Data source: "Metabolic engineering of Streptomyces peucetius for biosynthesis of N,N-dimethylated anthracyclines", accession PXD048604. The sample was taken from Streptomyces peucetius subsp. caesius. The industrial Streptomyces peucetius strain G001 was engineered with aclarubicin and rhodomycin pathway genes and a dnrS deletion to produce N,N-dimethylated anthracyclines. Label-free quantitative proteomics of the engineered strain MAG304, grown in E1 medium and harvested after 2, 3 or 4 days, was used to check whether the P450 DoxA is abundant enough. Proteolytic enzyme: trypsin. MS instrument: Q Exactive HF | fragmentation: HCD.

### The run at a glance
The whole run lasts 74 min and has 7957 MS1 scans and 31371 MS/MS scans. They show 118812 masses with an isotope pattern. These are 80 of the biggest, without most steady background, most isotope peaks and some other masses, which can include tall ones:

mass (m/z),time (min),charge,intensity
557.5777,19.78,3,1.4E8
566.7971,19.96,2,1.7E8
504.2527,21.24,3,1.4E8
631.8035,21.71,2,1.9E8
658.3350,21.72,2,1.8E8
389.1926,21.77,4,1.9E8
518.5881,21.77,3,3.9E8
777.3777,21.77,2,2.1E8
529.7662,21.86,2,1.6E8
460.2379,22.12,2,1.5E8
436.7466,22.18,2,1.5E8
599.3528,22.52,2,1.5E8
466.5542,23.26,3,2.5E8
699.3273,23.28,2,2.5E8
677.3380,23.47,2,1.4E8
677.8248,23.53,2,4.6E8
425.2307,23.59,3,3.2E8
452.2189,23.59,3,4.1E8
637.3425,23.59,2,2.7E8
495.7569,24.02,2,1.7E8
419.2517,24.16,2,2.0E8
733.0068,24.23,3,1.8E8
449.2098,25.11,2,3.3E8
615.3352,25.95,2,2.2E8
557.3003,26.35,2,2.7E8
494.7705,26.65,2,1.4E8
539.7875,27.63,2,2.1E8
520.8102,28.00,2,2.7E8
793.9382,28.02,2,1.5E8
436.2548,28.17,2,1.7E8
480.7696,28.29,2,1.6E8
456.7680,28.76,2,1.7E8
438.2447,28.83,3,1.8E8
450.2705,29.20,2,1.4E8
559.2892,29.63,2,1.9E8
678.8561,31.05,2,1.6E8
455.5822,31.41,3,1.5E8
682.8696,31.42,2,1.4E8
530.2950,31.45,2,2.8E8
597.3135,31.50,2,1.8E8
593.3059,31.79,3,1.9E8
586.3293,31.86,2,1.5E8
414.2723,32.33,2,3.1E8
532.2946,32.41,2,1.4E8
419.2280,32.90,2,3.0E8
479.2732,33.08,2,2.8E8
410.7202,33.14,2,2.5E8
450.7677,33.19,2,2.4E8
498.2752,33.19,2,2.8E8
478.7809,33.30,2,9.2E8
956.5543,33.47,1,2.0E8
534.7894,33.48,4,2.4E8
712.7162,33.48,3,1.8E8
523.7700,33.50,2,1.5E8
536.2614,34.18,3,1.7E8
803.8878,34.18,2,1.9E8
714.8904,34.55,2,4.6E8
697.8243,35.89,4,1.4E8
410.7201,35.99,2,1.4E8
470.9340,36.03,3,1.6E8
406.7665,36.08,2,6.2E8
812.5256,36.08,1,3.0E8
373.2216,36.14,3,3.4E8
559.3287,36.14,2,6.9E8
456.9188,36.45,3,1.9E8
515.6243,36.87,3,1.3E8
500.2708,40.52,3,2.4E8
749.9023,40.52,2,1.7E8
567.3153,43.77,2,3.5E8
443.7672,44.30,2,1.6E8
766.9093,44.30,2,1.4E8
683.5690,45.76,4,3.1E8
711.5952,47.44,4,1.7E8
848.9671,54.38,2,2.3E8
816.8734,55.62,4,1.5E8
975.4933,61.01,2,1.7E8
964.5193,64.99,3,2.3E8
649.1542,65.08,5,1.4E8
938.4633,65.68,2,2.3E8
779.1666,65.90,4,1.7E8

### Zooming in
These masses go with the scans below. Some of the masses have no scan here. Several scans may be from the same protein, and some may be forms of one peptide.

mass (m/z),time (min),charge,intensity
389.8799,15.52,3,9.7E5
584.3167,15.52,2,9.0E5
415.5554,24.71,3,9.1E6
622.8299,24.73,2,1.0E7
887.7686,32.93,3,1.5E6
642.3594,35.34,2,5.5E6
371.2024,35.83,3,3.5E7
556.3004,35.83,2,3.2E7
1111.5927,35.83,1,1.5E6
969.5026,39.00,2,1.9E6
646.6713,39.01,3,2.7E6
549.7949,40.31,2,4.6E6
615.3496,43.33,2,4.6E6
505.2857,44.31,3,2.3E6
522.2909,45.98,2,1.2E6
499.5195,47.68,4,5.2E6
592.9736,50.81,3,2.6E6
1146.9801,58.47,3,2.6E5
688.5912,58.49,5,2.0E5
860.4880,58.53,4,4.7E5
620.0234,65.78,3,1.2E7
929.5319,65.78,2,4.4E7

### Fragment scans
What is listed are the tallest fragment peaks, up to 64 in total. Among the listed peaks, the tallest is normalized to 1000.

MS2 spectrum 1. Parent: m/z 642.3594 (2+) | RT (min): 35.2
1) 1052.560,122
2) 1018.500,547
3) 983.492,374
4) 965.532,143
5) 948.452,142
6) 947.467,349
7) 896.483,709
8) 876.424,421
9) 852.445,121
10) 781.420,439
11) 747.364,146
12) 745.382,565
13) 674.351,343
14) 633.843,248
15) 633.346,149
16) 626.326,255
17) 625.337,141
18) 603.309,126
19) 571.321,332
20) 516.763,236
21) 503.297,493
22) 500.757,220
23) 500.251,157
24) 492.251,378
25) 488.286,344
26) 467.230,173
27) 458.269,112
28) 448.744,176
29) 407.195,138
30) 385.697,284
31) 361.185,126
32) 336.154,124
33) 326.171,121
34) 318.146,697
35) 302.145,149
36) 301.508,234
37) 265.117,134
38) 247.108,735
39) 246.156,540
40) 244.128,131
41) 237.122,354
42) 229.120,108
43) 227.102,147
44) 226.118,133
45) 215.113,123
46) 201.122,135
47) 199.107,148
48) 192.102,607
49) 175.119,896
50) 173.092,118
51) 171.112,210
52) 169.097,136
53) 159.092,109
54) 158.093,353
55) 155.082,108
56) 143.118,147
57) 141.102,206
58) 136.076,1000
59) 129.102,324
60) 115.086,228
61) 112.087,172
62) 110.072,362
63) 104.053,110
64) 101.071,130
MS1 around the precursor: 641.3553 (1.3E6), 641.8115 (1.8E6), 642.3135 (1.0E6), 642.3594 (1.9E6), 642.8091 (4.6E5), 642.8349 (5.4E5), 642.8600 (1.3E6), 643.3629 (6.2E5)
Call: LGLPREDALSGR [almost certain, 99%]
Peak annotations: imm(R-NH3) 112.087, a2 143.118, y1-NH3 158.093, b2 171.112, y1 175.119, y2-NH3 215.113, y3-NH3 302.145, y9-NH3 2+ 492.251, y9 2+ 500.757, y5 503.297, precursor-H2O 2+ 633.346, precursor-NH3 2+ 633.843, y7 747.364, b7 781.420, b8 852.445, b9 965.532, y9-NH3 983.492, b10 1052.560

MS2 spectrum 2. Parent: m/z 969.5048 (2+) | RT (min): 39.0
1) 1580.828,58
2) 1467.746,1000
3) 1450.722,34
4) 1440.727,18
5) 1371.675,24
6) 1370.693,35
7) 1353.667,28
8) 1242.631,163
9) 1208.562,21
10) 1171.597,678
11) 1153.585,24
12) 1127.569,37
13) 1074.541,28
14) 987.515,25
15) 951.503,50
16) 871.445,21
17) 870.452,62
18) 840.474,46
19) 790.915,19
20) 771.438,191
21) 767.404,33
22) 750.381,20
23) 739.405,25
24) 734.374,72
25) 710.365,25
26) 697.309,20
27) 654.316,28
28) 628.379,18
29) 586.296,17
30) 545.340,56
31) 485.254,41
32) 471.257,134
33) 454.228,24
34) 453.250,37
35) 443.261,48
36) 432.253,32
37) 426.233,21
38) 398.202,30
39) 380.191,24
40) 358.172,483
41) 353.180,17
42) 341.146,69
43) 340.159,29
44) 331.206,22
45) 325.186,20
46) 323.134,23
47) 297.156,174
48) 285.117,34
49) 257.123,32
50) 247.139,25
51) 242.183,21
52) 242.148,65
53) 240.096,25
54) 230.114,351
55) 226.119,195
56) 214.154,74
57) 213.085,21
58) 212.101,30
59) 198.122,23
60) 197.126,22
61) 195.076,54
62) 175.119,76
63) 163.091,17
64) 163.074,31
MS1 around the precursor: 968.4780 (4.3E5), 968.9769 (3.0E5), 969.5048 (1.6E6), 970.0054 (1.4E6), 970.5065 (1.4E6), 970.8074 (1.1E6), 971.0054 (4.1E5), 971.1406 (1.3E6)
Call: TQQLPQAPSSEPELTGVR [almost certain, 99%]
Peak annotations: y1 175.119, internal-PQ-CO 198.122, b2-H2O 212.101, b2-NH3 213.085, internal-QL-CO 214.154, internal-PQ 226.119, b2 230.114, internal-QL 242.148, internal-QQ 257.123, internal-PQA 297.156, y3 331.206, b3-H2O 340.159, b3-NH3 341.146, b3 358.172, y4 432.253, a4 443.261, b4-H2O 453.250, b4-NH3 454.228, b4 471.257, y9-H2O 2+ 485.254, y5 545.340, y11 2+ 586.296, y14 2+ 734.374, a7 739.405, b7-NH3 750.381, b7 767.404, y7 771.438, y15 2+ 790.915, y9 987.515, y10 1074.541, y11-H2O 1153.585, y11 1171.597, y12 1242.631, y13-NH3 1353.667, y13 1370.693, y14-NH3 1450.722, y14 1467.746, y15 1580.828

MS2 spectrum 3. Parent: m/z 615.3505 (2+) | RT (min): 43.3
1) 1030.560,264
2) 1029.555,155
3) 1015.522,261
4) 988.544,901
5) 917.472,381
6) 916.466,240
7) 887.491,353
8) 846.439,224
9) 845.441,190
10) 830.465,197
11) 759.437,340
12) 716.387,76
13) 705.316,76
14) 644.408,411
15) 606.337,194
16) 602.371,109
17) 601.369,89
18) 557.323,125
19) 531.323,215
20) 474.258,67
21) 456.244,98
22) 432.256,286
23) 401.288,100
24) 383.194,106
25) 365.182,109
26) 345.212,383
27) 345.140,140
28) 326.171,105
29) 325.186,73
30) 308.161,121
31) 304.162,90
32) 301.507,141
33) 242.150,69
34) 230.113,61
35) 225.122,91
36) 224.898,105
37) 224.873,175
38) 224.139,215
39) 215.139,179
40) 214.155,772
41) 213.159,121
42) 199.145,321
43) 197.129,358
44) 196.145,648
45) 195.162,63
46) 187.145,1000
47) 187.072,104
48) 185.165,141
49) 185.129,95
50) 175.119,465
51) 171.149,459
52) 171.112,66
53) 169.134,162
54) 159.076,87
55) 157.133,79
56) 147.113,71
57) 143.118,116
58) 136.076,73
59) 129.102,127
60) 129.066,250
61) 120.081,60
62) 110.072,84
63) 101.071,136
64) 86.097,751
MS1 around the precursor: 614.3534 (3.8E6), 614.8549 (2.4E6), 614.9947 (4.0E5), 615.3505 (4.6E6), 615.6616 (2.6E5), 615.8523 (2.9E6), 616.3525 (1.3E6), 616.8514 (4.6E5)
Call: QITGADLVSAVR [almost certain, 99%]
Peak annotations: imm(L/I) 86.097, a1 101.071, internal-GA 129.066, internal-AV-CO 143.118, internal-TG 159.076, internal-AV 171.112, y1 175.119, internal-LV-CO 185.165, internal-AD 187.072, internal-IT-CO 187.145, internal-IT-H2O 197.129, internal-LV 213.159, a2 214.155, internal-IT 215.139, b2-H2O 224.139, b2-NH3 225.122, internal-TGA 230.113, b2 242.150, b3-H2O 325.186, b3-NH3 326.171, internal-TGAD 345.140, b4-NH3 383.194, y4 432.256, y5 531.323, precursor-H2O 2+ 606.337, y6 644.408, y7 759.437, y8 830.465, y9 887.491, y10 988.544
Looks chimeric with: VVIAEDEALIR (2+), giving b2 199.145, y3 401.288, y5 601.369, y7 845.441, y9 1029.555

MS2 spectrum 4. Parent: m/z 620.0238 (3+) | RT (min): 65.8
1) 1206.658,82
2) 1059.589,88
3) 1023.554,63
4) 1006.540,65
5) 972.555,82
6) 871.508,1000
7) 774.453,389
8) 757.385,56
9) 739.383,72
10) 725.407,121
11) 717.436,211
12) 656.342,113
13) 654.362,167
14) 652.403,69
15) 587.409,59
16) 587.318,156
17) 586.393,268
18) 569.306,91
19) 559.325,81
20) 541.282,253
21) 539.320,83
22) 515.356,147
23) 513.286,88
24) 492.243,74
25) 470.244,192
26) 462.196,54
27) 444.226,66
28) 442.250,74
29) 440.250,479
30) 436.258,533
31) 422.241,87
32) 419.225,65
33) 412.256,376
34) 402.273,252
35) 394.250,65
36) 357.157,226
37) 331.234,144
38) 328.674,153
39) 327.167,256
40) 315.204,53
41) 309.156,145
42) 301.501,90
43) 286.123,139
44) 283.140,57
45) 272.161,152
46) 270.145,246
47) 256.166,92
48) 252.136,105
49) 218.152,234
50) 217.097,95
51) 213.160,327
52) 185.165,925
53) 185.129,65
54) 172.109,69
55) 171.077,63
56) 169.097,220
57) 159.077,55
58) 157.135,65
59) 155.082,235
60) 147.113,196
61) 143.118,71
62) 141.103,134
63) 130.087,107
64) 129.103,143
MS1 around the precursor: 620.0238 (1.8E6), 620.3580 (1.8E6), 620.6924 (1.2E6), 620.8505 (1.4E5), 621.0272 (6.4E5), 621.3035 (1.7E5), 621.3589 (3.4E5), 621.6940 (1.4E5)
Call: VLPATGLFSTPGMALALAK [almost certain, 99%]
Peak annotations: y1-H2O 129.103, y1-NH3 130.087, internal-PA-CO 141.103, y1 147.113, internal-PG 155.082, internal-AL-CO 157.135, internal-TG 159.077, internal-PA 169.097, internal-AL 185.129, a2 185.165, b2 213.160, y2 218.152, internal-PAT-H2O 252.136, internal-ALA 256.166, internal-PAT 270.145, internal-TGL 272.161, internal-PGM 286.123, internal-PATG 327.167, y3 331.234, internal-PGMA 357.157, y4 402.273, y9 2+ 436.258, internal-PATGL 440.250, internal-PGMAL 470.244, y5 515.356, b6 539.320, internal-PGMALA 541.282, y6 586.393, internal-PATGLF 587.318, b7 652.403, y7 717.436, y8 774.453, y9 871.508, y10 972.555, y11 1059.589, y12 1206.658

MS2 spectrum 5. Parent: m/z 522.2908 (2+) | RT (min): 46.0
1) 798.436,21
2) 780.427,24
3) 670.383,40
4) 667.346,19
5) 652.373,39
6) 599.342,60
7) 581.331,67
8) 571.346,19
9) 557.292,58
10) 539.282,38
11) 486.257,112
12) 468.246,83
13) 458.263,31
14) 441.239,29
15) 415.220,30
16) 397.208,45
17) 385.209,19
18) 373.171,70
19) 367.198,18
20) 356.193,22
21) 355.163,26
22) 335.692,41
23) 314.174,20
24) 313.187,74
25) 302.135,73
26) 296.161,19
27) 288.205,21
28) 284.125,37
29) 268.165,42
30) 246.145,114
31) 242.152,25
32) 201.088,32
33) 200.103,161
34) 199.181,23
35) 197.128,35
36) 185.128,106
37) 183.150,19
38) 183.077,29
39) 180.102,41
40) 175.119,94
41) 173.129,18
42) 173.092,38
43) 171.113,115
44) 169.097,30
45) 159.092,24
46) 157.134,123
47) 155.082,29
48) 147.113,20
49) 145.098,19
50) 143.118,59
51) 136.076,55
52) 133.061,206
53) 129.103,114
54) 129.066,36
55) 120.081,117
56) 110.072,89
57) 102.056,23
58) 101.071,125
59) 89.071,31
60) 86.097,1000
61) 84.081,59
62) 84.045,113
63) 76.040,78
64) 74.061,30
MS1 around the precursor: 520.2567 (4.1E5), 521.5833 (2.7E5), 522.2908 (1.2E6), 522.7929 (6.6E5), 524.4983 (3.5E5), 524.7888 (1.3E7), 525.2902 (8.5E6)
Call: IATEALAQLGG [almost certain, 99%]
Peak annotations: imm(T) 74.061, y1 76.040, imm(E-H2O) 84.045, imm(L/I) 86.097, imm(Q) 101.071, imm(E) 102.056, y2 133.061, internal-LG-CO 143.118, internal-AT-CO 145.098, internal-AT-H2O 155.082, a2 157.134, internal-LG 171.113, internal-AT 173.092, internal-EA-H2O 183.077, b2 185.128, internal-AQ 200.103, internal-EA 201.088, internal-QL 242.152, y3 246.145, b3-H2O 268.165, internal-ATE-H2O 284.125, internal-EAL-H2O 296.161, internal-ATE 302.135, internal-LAQ 313.187, internal-EAL 314.174, y4-H2O 356.193, internal-ATEA 373.171, internal-EALA 385.209, b4-H2O 397.208, b4 415.220, a5 458.263, b5-H2O 468.246, b5 486.257, a6 571.346, b6-H2O 581.331, b6 599.342, b7-H2O 652.373, b7 670.383, b8-H2O 780.427, b8 798.436

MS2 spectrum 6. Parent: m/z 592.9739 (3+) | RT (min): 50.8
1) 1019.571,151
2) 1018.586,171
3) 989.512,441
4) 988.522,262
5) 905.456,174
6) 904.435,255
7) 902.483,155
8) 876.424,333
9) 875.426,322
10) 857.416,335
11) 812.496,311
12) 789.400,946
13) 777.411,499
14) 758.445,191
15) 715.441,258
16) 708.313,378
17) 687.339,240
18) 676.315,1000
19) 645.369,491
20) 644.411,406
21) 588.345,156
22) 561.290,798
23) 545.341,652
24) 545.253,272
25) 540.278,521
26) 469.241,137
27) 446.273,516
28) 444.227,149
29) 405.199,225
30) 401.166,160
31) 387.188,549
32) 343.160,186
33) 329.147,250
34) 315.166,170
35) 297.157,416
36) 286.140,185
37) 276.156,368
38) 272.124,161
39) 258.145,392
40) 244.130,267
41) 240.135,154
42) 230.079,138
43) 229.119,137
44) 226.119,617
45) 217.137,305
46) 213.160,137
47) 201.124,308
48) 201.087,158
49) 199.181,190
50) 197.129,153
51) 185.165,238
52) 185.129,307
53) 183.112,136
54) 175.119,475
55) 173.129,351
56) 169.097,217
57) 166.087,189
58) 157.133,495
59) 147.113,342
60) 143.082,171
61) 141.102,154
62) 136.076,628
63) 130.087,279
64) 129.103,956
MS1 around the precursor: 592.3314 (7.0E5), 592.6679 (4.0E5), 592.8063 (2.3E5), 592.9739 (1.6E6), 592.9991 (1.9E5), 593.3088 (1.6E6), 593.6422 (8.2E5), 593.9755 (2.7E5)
Call: KDPQAFTSLLDGVEEK [almost certain, 99%]
Peak annotations: y1-H2O 129.103, y1-NH3 130.087, y1 147.113, b2-H2O 226.119, b2 244.130, y2-H2O 258.145, internal-DGV 272.124, y2 276.156, internal-LDG 286.140, internal-PQA 297.157, y3-H2O 387.188, internal-DGVE 401.166, y3 405.199, internal-PQAF 444.227, b4 469.241, b5 540.278, y5 561.290, y6 676.315, y7 789.400, b8-H2O 857.416, b8 875.426, b8 isotope 876.424, y8 902.483, y9 989.512

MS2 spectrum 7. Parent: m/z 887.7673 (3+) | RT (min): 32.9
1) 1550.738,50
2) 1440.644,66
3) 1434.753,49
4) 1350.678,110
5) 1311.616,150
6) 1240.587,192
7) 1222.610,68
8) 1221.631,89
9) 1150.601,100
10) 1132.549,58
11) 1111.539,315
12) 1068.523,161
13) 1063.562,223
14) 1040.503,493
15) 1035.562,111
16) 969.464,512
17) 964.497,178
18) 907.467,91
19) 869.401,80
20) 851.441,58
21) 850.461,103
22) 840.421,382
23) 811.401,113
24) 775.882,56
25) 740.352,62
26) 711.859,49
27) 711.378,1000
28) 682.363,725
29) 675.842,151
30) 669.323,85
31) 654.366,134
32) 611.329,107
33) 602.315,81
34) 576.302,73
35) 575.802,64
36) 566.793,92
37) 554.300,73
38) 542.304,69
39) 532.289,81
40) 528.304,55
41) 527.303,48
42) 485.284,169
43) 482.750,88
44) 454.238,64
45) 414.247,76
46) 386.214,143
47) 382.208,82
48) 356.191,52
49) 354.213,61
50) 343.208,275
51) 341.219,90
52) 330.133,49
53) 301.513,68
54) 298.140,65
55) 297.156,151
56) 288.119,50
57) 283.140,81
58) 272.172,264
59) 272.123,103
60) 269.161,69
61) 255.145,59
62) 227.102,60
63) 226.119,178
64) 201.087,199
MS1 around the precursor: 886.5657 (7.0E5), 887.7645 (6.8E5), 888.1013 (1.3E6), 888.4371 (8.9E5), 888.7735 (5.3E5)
Call: RASAPAGAPAGGVSAEAEAAEEPEAAAPR [almost certain, 99%]
Peak annotations: internal-AE 201.087, internal-PAG 226.119, internal-EP 227.102, y2-NH3 255.145, internal-AEA 272.123, y2 272.172, internal-PAGG 283.140, internal-SAE 288.119, internal-APAG 297.156, internal-PEA 298.140, y3 343.208, y7 2+ 356.191, internal-PAGGV 382.208, b4 386.214, y4 414.247, b11 2+ 454.238, b12 2+ 482.750, y5 485.284, b13 2+ 532.289, b6 554.300, b14-H2O 2+ 566.793, b14 2+ 575.802, b14 2+ isotope 576.302, b15-H2O 2+ 602.315, b7 611.329, a8 654.366, b16 2+ 675.842, b8 682.363, y7 711.378, b18 2+ 775.882, b19 2+ 811.401, y8 840.421, b10 850.461, y18-NH3 2+ 869.401, b11 907.467, b12 964.497, y9 969.464, y10 1040.503, b13 1063.562, y11 1111.539, b14 1150.601, b15 1221.631, y12 1240.587, y13 1311.616, b16 1350.678, y14 1440.644, b18 1550.738

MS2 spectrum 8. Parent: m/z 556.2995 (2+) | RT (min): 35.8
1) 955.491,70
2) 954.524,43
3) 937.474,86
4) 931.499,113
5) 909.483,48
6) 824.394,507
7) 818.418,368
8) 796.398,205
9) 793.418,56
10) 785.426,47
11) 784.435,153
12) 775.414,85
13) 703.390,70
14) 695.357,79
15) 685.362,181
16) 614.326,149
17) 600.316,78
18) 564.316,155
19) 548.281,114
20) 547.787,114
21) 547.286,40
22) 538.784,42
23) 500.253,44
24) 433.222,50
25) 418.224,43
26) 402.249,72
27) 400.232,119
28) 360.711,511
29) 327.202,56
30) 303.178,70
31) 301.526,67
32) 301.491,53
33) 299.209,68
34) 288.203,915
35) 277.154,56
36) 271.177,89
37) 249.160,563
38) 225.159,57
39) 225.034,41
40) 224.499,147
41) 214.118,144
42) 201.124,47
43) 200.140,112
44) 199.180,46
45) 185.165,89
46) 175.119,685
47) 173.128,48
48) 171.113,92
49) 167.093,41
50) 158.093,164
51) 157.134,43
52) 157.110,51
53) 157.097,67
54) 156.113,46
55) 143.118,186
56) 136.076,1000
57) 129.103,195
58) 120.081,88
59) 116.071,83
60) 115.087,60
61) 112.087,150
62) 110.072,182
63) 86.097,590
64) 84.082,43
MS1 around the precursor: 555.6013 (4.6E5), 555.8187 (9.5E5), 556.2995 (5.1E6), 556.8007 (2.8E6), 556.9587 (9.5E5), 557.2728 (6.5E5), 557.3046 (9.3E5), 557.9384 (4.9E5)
Call: YIDRFELR [almost certain, 99%]
Peak annotations: imm(L/I) 86.097, imm(R-NH3) 112.087, imm(F) 120.081, imm(Y) 136.076, y1-H2O 157.110, y1-NH3 158.093, y1 175.119, a2 249.160, y2-NH3 271.177, b2 277.154, y2 288.203, y5 2+ 360.711, y6 2+ 418.224, internal-RFE 433.222, precursor-H2O 2+ 547.286, precursor-NH3 2+ 547.787, b4 548.281, y4 564.316, b5 695.357, y5-NH3 703.390, a6 796.398, y6-NH3 818.418, b6 824.394, a7 909.483, y7-NH3 931.499, b7 937.474

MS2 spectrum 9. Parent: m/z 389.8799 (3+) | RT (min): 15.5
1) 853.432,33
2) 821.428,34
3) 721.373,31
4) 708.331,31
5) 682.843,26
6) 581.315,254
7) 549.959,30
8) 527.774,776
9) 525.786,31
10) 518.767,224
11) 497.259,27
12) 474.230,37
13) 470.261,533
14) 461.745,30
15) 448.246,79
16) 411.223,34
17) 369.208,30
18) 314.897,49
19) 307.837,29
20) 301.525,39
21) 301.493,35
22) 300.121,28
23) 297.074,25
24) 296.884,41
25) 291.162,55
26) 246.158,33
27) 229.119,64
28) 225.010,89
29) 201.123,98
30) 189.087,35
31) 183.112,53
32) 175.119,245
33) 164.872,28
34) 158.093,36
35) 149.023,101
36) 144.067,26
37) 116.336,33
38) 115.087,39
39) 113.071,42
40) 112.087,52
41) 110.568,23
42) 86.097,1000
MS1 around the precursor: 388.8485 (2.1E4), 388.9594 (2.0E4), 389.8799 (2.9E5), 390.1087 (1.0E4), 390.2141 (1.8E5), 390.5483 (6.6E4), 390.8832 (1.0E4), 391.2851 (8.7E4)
Call: IDTTRPHTAR [almost certain, 99%]
Peak annotations: imm(L/I) 86.097, imm(R-NH3) 112.087, y1-NH3 158.093, y1 175.119, a2 201.123, b2 229.119, y2 246.158, y5 2+ 291.162, y6 2+ 369.208, b7 2+ 411.223, b8 2+ 461.745, y8 2+ 470.261, internal-DTTR 474.230, b9 2+ 497.259, y9-H2O 2+ 518.767, y9 2+ 527.774, y5 581.315, b7 821.428

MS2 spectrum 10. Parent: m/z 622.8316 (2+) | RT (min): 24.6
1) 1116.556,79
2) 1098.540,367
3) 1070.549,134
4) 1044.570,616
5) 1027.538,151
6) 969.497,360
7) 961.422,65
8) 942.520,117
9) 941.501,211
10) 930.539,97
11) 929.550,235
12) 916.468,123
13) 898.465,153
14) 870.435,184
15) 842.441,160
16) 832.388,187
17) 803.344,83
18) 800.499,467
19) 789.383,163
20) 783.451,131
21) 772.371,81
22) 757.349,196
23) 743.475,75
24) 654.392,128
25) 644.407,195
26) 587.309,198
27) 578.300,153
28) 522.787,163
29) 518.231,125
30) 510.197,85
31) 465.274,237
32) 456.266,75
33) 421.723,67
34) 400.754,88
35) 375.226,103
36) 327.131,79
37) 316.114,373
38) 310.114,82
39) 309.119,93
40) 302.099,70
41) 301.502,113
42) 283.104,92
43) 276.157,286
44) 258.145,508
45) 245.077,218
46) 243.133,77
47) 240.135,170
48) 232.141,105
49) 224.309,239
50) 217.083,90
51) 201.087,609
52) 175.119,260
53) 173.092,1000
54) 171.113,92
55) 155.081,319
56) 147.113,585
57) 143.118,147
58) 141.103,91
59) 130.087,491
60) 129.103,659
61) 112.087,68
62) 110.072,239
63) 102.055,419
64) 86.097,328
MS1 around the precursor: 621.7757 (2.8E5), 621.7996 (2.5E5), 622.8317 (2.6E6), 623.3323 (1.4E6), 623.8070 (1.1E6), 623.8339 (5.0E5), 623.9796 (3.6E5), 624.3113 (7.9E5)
Call: AEDEGVRIVEK [almost certain, 99%]
Peak annotations: imm(L/I) 86.097, imm(E) 102.055, imm(R-NH3) 112.087, y1-H2O 129.103, y1-NH3 130.087, y1 147.113, a2 173.092, b2 201.087, internal-ED-CO 217.083, internal-ED 245.077, y2-H2O 258.145, y2 276.157, internal-DEG 302.099, b3 316.114, y3 375.226, y7 2+ 400.754, y8-H2O 2+ 456.266, y8 2+ 465.274, y9 2+ 522.787, y10-H2O 2+ 578.300, y10 2+ 587.309, y5 644.407, y6 743.475, b7 757.349, y7 800.499, a8 842.441, b8 870.435, y8 929.550, a9 941.501, b9 969.497, y9-NH3 1027.538, y9 1044.570, a10 1070.549, b10 1098.540

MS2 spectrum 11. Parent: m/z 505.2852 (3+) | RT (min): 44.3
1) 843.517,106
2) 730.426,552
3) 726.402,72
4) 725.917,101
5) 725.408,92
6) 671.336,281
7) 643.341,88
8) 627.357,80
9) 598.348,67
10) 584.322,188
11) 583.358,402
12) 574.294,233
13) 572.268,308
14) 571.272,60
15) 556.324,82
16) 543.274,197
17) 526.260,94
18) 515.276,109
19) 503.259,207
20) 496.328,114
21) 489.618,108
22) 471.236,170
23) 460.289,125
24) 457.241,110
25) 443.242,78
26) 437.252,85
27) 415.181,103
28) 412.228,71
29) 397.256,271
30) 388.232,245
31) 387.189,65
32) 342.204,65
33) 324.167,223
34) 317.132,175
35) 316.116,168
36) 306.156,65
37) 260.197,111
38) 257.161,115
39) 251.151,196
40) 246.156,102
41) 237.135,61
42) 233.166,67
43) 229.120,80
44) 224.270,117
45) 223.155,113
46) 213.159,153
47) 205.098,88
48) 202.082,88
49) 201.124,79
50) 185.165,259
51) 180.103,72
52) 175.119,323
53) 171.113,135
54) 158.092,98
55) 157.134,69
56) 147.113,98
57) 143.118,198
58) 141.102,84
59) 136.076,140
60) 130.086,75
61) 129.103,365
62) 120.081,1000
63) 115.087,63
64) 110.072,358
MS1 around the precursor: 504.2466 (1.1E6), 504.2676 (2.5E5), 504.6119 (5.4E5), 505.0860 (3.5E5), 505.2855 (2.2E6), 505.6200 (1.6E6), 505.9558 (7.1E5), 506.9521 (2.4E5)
Call: [Carbamidomethyl]-AKAEDVLFSVHLK [about even, 45%]; alternatively AK[Carbamidomethyl]AEDVLFSVHLK [less likely, 25%]; alternatively anything else [less likely, 30%]
These differ only in where the modification sits.
Peak annotations under the best match: imm(H) 110.072, b2-H2O 2+ 120.081, y1-H2O 129.103, y1-NH3 130.086, y1 147.113, b2 257.161, y2 260.197, internal-SVH-H2O 306.156, internal-AED 316.116, internal-SVH 324.167, y3 397.256, internal-AEDV 415.181, internal-SVHL 437.252, b4 457.241, internal-FSVH 471.236, y4 496.328, b5 572.268, y5 583.358, a6 643.341, b6 671.336, y6 730.426, y7 843.517

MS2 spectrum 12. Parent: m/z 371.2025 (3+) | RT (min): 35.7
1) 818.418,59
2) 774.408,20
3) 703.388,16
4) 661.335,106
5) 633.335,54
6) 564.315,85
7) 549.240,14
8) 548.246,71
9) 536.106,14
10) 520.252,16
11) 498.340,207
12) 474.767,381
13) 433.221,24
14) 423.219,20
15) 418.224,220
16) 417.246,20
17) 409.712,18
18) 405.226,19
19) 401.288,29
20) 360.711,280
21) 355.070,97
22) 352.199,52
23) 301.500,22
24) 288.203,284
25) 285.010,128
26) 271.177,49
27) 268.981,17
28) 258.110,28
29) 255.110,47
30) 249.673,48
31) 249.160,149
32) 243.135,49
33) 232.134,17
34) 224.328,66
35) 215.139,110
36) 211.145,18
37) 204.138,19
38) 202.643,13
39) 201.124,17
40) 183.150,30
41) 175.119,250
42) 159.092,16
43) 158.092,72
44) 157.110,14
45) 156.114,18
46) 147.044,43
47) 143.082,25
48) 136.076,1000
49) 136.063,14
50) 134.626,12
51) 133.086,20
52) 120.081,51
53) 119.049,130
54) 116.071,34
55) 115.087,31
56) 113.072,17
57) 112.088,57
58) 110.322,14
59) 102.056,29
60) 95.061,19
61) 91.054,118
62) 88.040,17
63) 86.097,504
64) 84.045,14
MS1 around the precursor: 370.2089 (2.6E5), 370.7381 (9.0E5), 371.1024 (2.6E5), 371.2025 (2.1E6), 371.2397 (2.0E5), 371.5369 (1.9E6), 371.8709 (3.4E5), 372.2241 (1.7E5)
Same neutral mass as scan 8, in a different charge state and at about the same time. Recurring here: that scan's y1, y2, y4, y5 2+ and y6 2+.
Call: YIDRFELR [almost certain, 99%]
Peak annotations: imm(E-H2O) 84.045, imm(L/I) 86.097, imm(D) 88.040, imm(E) 102.056, imm(R-NH3) 112.088, imm(F) 120.081, imm(Y) 136.076, y1-H2O 157.110, y1-NH3 158.092, y1 175.119, internal-EL-CO 215.139, internal-EL 243.135, a2 249.160, y2-NH3 271.177, y2 288.203, y5-NH3 2+ 352.199, y5 2+ 360.711, y6-NH3 2+ 409.712, y3 417.246, y6 2+ 418.224, internal-RFE 433.221, y7 2+ 474.767, internal-DRFE 548.246, y4 564.315, y5-NH3 703.388, y6-NH3 818.418

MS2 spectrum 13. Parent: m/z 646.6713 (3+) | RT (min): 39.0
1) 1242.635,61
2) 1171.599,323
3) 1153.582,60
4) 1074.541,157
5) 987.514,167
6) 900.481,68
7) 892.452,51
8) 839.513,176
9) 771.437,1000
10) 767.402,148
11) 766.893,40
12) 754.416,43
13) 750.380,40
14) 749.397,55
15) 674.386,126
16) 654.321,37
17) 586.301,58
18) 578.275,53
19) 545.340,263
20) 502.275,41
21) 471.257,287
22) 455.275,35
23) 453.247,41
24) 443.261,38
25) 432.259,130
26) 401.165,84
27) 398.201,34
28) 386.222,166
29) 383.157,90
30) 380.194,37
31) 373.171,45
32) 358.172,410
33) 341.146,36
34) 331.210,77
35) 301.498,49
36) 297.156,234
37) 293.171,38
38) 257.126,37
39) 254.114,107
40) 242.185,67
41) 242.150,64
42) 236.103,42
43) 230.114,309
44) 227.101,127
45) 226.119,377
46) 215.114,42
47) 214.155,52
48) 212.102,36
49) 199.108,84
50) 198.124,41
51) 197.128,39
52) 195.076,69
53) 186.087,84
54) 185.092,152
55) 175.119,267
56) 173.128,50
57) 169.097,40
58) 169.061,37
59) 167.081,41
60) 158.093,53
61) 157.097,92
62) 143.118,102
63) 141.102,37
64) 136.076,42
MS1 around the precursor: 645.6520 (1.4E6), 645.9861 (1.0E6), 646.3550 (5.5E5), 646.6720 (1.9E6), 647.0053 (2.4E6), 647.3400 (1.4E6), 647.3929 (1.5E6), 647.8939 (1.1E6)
The same neutral mass as scan 2, at another charge and at about the same time. Recurring here: that scan's y4, y5, y7, y9, y10, y11, y11 2+ and y12.
Call: TQQLPQAPSSEPELTGVR [almost certain, 99%]
Peak annotations: internal-AP-CO 141.102, internal-GV 157.097, y1-NH3 158.093, internal-PS-H2O 167.081, internal-AP 169.097, y1 175.119, internal-PS 185.092, internal-PQ-CO 198.124, internal-EP-CO 199.108, b2-H2O 212.102, internal-QL-CO 214.155, internal-PQ 226.119, internal-EP 227.101, b2 230.114, internal-QL 242.150, internal-QQ 257.126, internal-PQA 297.156, y3 331.210, b3-NH3 341.146, b3 358.172, y7 2+ 386.222, internal-PSSE 401.165, y4 432.259, a4 443.261, b4-H2O 453.247, b4 471.257, y5 545.340, y11 2+ 586.301, y6 674.386, b7-H2O 749.397, b7-NH3 750.380, y7-NH3 754.416, b7 767.402, y7 771.437, y8 900.481, y9 987.514, y10 1074.541, y11-H2O 1153.582, y11 1171.599, y12 1242.635

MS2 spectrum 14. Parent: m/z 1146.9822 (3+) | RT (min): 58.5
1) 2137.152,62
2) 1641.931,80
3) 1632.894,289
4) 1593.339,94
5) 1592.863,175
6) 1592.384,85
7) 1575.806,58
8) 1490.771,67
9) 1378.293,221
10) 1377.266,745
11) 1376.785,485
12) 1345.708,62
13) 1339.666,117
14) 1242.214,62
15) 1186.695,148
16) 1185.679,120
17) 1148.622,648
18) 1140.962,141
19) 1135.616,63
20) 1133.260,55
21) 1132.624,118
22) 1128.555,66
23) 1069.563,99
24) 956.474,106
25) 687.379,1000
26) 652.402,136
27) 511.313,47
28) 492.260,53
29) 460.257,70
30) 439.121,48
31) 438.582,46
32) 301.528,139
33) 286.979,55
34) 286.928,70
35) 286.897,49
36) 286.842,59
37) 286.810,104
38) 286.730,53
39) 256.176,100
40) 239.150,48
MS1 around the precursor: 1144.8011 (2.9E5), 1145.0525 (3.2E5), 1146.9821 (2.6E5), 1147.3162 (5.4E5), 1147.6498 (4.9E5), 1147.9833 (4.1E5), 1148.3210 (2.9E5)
Call: RVPAGAVVVGIGARPATGLLAGSGIELGPDGAVVADR [about even, 60%]; alternatively anything else [about even, 40%]
Peak annotations: b2-NH3 239.150, b2 256.176, y4 460.257, b14 2+ 652.402, y7 687.379, y10 956.474, y11 1069.563, precursor-H2O 3+ 1140.962, b26 2+ 1185.679, b27 2+ 1242.214, b30 2+ 1376.785, y35 2+ 1592.384, b36 2+ 1632.894, y36 2+ 1641.931

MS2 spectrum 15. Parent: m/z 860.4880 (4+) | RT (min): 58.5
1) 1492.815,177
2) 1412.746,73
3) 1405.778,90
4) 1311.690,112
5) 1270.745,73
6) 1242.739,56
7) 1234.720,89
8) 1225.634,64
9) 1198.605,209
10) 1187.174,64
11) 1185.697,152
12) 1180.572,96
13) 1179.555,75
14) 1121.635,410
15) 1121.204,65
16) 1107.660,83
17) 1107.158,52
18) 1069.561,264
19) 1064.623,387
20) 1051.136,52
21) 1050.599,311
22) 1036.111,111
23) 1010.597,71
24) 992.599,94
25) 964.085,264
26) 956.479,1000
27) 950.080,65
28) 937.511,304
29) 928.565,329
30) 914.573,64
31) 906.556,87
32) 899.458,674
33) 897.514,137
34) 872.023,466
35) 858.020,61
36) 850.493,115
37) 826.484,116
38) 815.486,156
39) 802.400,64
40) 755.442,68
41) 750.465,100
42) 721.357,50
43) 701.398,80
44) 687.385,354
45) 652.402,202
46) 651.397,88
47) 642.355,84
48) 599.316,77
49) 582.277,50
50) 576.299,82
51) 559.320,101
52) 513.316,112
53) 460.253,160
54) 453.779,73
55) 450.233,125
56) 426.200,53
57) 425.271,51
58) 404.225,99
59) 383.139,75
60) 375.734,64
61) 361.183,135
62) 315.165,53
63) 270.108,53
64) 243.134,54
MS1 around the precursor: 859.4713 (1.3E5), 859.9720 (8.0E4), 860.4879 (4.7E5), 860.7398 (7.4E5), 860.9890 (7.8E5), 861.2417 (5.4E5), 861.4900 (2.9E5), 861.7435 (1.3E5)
Call: RVPAGAVVVGIGARPATGLLAGSGIELGPDGAVVADR [almost certain, 99%]
Peak annotations: internal-IE 243.134, internal-GPD 270.108, internal-GSGI 315.165, y3 361.183, b8 2+ 375.734, b9 2+ 425.271, y9 2+ 450.233, b10 2+ 453.779, y4 460.253, y5 559.320, b7 651.397, b14 2+ 652.402, y7 687.385, b8 750.465, y8 802.400, b18 2+ 815.486, b19 2+ 872.023, y9 899.458, b10 906.556, b20 2+ 928.565, y10 956.479, b21 2+ 964.085, b22 2+ 992.599, b23 2+ 1036.111, b35 3+ 1050.599, b24 2+ 1064.623, y11 1069.561, y12 1198.605, b28 2+ 1270.745, y13 1311.690

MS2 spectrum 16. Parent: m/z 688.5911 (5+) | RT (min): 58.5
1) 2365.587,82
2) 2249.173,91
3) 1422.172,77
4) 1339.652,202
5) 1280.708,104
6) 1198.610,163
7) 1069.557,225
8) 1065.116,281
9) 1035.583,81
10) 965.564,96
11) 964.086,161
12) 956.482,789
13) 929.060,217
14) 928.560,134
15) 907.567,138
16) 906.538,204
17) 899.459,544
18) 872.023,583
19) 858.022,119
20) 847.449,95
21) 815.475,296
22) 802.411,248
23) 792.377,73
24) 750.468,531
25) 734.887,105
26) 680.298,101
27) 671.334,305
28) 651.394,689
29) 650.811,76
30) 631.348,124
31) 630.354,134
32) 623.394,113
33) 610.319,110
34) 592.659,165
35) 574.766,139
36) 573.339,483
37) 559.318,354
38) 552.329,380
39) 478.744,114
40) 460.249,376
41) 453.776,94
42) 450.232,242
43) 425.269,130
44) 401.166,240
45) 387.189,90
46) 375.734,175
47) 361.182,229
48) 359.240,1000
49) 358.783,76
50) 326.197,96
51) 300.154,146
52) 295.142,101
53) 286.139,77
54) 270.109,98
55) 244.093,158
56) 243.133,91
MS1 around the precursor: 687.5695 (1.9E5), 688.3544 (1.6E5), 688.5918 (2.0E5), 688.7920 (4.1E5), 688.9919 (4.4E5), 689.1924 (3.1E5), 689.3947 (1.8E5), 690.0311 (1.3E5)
Same neutral mass as scan 15, at another charge and at about the same time. The peaks in common include that scan's y4, y5, y8, y9, y9 2+, y10, y11 and y12.
Call: RVPAGAVVVGIGARPATGLLAGSGIELGPDGAVVADR [almost certain, 99%]
Peak annotations: internal-IE 243.133, internal-DGA 244.093, internal-GPD 270.109, internal-VAD 286.139, internal-GIE 300.154, b7 2+ 326.197, y3 361.182, b8 2+ 375.734, internal-SGIE 387.189, b9 2+ 425.269, y9 2+ 450.232, b10 2+ 453.776, y4 460.249, y10 2+ 478.744, b6 552.329, y5 559.318, y6 630.354, b7 651.394, b8 750.468, y8 802.411, b18 2+ 815.475, b19 2+ 872.023, y9 899.459, b10 906.538, b20 2+ 928.560, b20 2+ isotope 929.060, y10 956.482, b21 2+ 964.086, y11 1069.557, y12 1198.610

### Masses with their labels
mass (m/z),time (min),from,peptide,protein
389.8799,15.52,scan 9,IDTTRPHTAR,-
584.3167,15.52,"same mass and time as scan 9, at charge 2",IDTTRPHTAR,-
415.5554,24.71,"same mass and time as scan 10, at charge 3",AEDEGVRIVEK,-
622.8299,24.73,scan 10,AEDEGVRIVEK,-
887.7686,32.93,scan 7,RASAPAGAPAGGVSAEAEAAEEPEAAAPR,-
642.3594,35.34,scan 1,LGLPREDALSGR,-
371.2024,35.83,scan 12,YIDRFELR,-
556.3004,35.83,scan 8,YIDRFELR,-
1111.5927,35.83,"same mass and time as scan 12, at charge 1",YIDRFELR,-
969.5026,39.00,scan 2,TQQLPQAPSSEPELTGVR,-
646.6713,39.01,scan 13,TQQLPQAPSSEPELTGVR,-
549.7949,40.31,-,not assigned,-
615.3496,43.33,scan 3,QITGADLVSAVR,-
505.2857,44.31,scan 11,[Carbamidomethyl]-AKAEDVLFSVHLK (only a guess),-
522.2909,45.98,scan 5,IATEALAQLGG,-
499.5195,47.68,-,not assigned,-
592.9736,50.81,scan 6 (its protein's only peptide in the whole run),KDPQAFTSLLDGVEEK,MBL fold metallo-hydrolase (A0ABY6I447) (rests on one peptide)
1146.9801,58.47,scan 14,RVPAGAVVVGIGARPATGLLAGSGIELGPDGAVVADR (uncertain),-
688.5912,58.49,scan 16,RVPAGAVVVGIGARPATGLLAGSGIELGPDGAVVADR,-
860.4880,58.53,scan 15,RVPAGAVVVGIGARPATGLLAGSGIELGPDGAVVADR,-
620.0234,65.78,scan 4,VLPATGLFSTPGMALALAK,-
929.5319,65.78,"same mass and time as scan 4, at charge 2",VLPATGLFSTPGMALALAK,-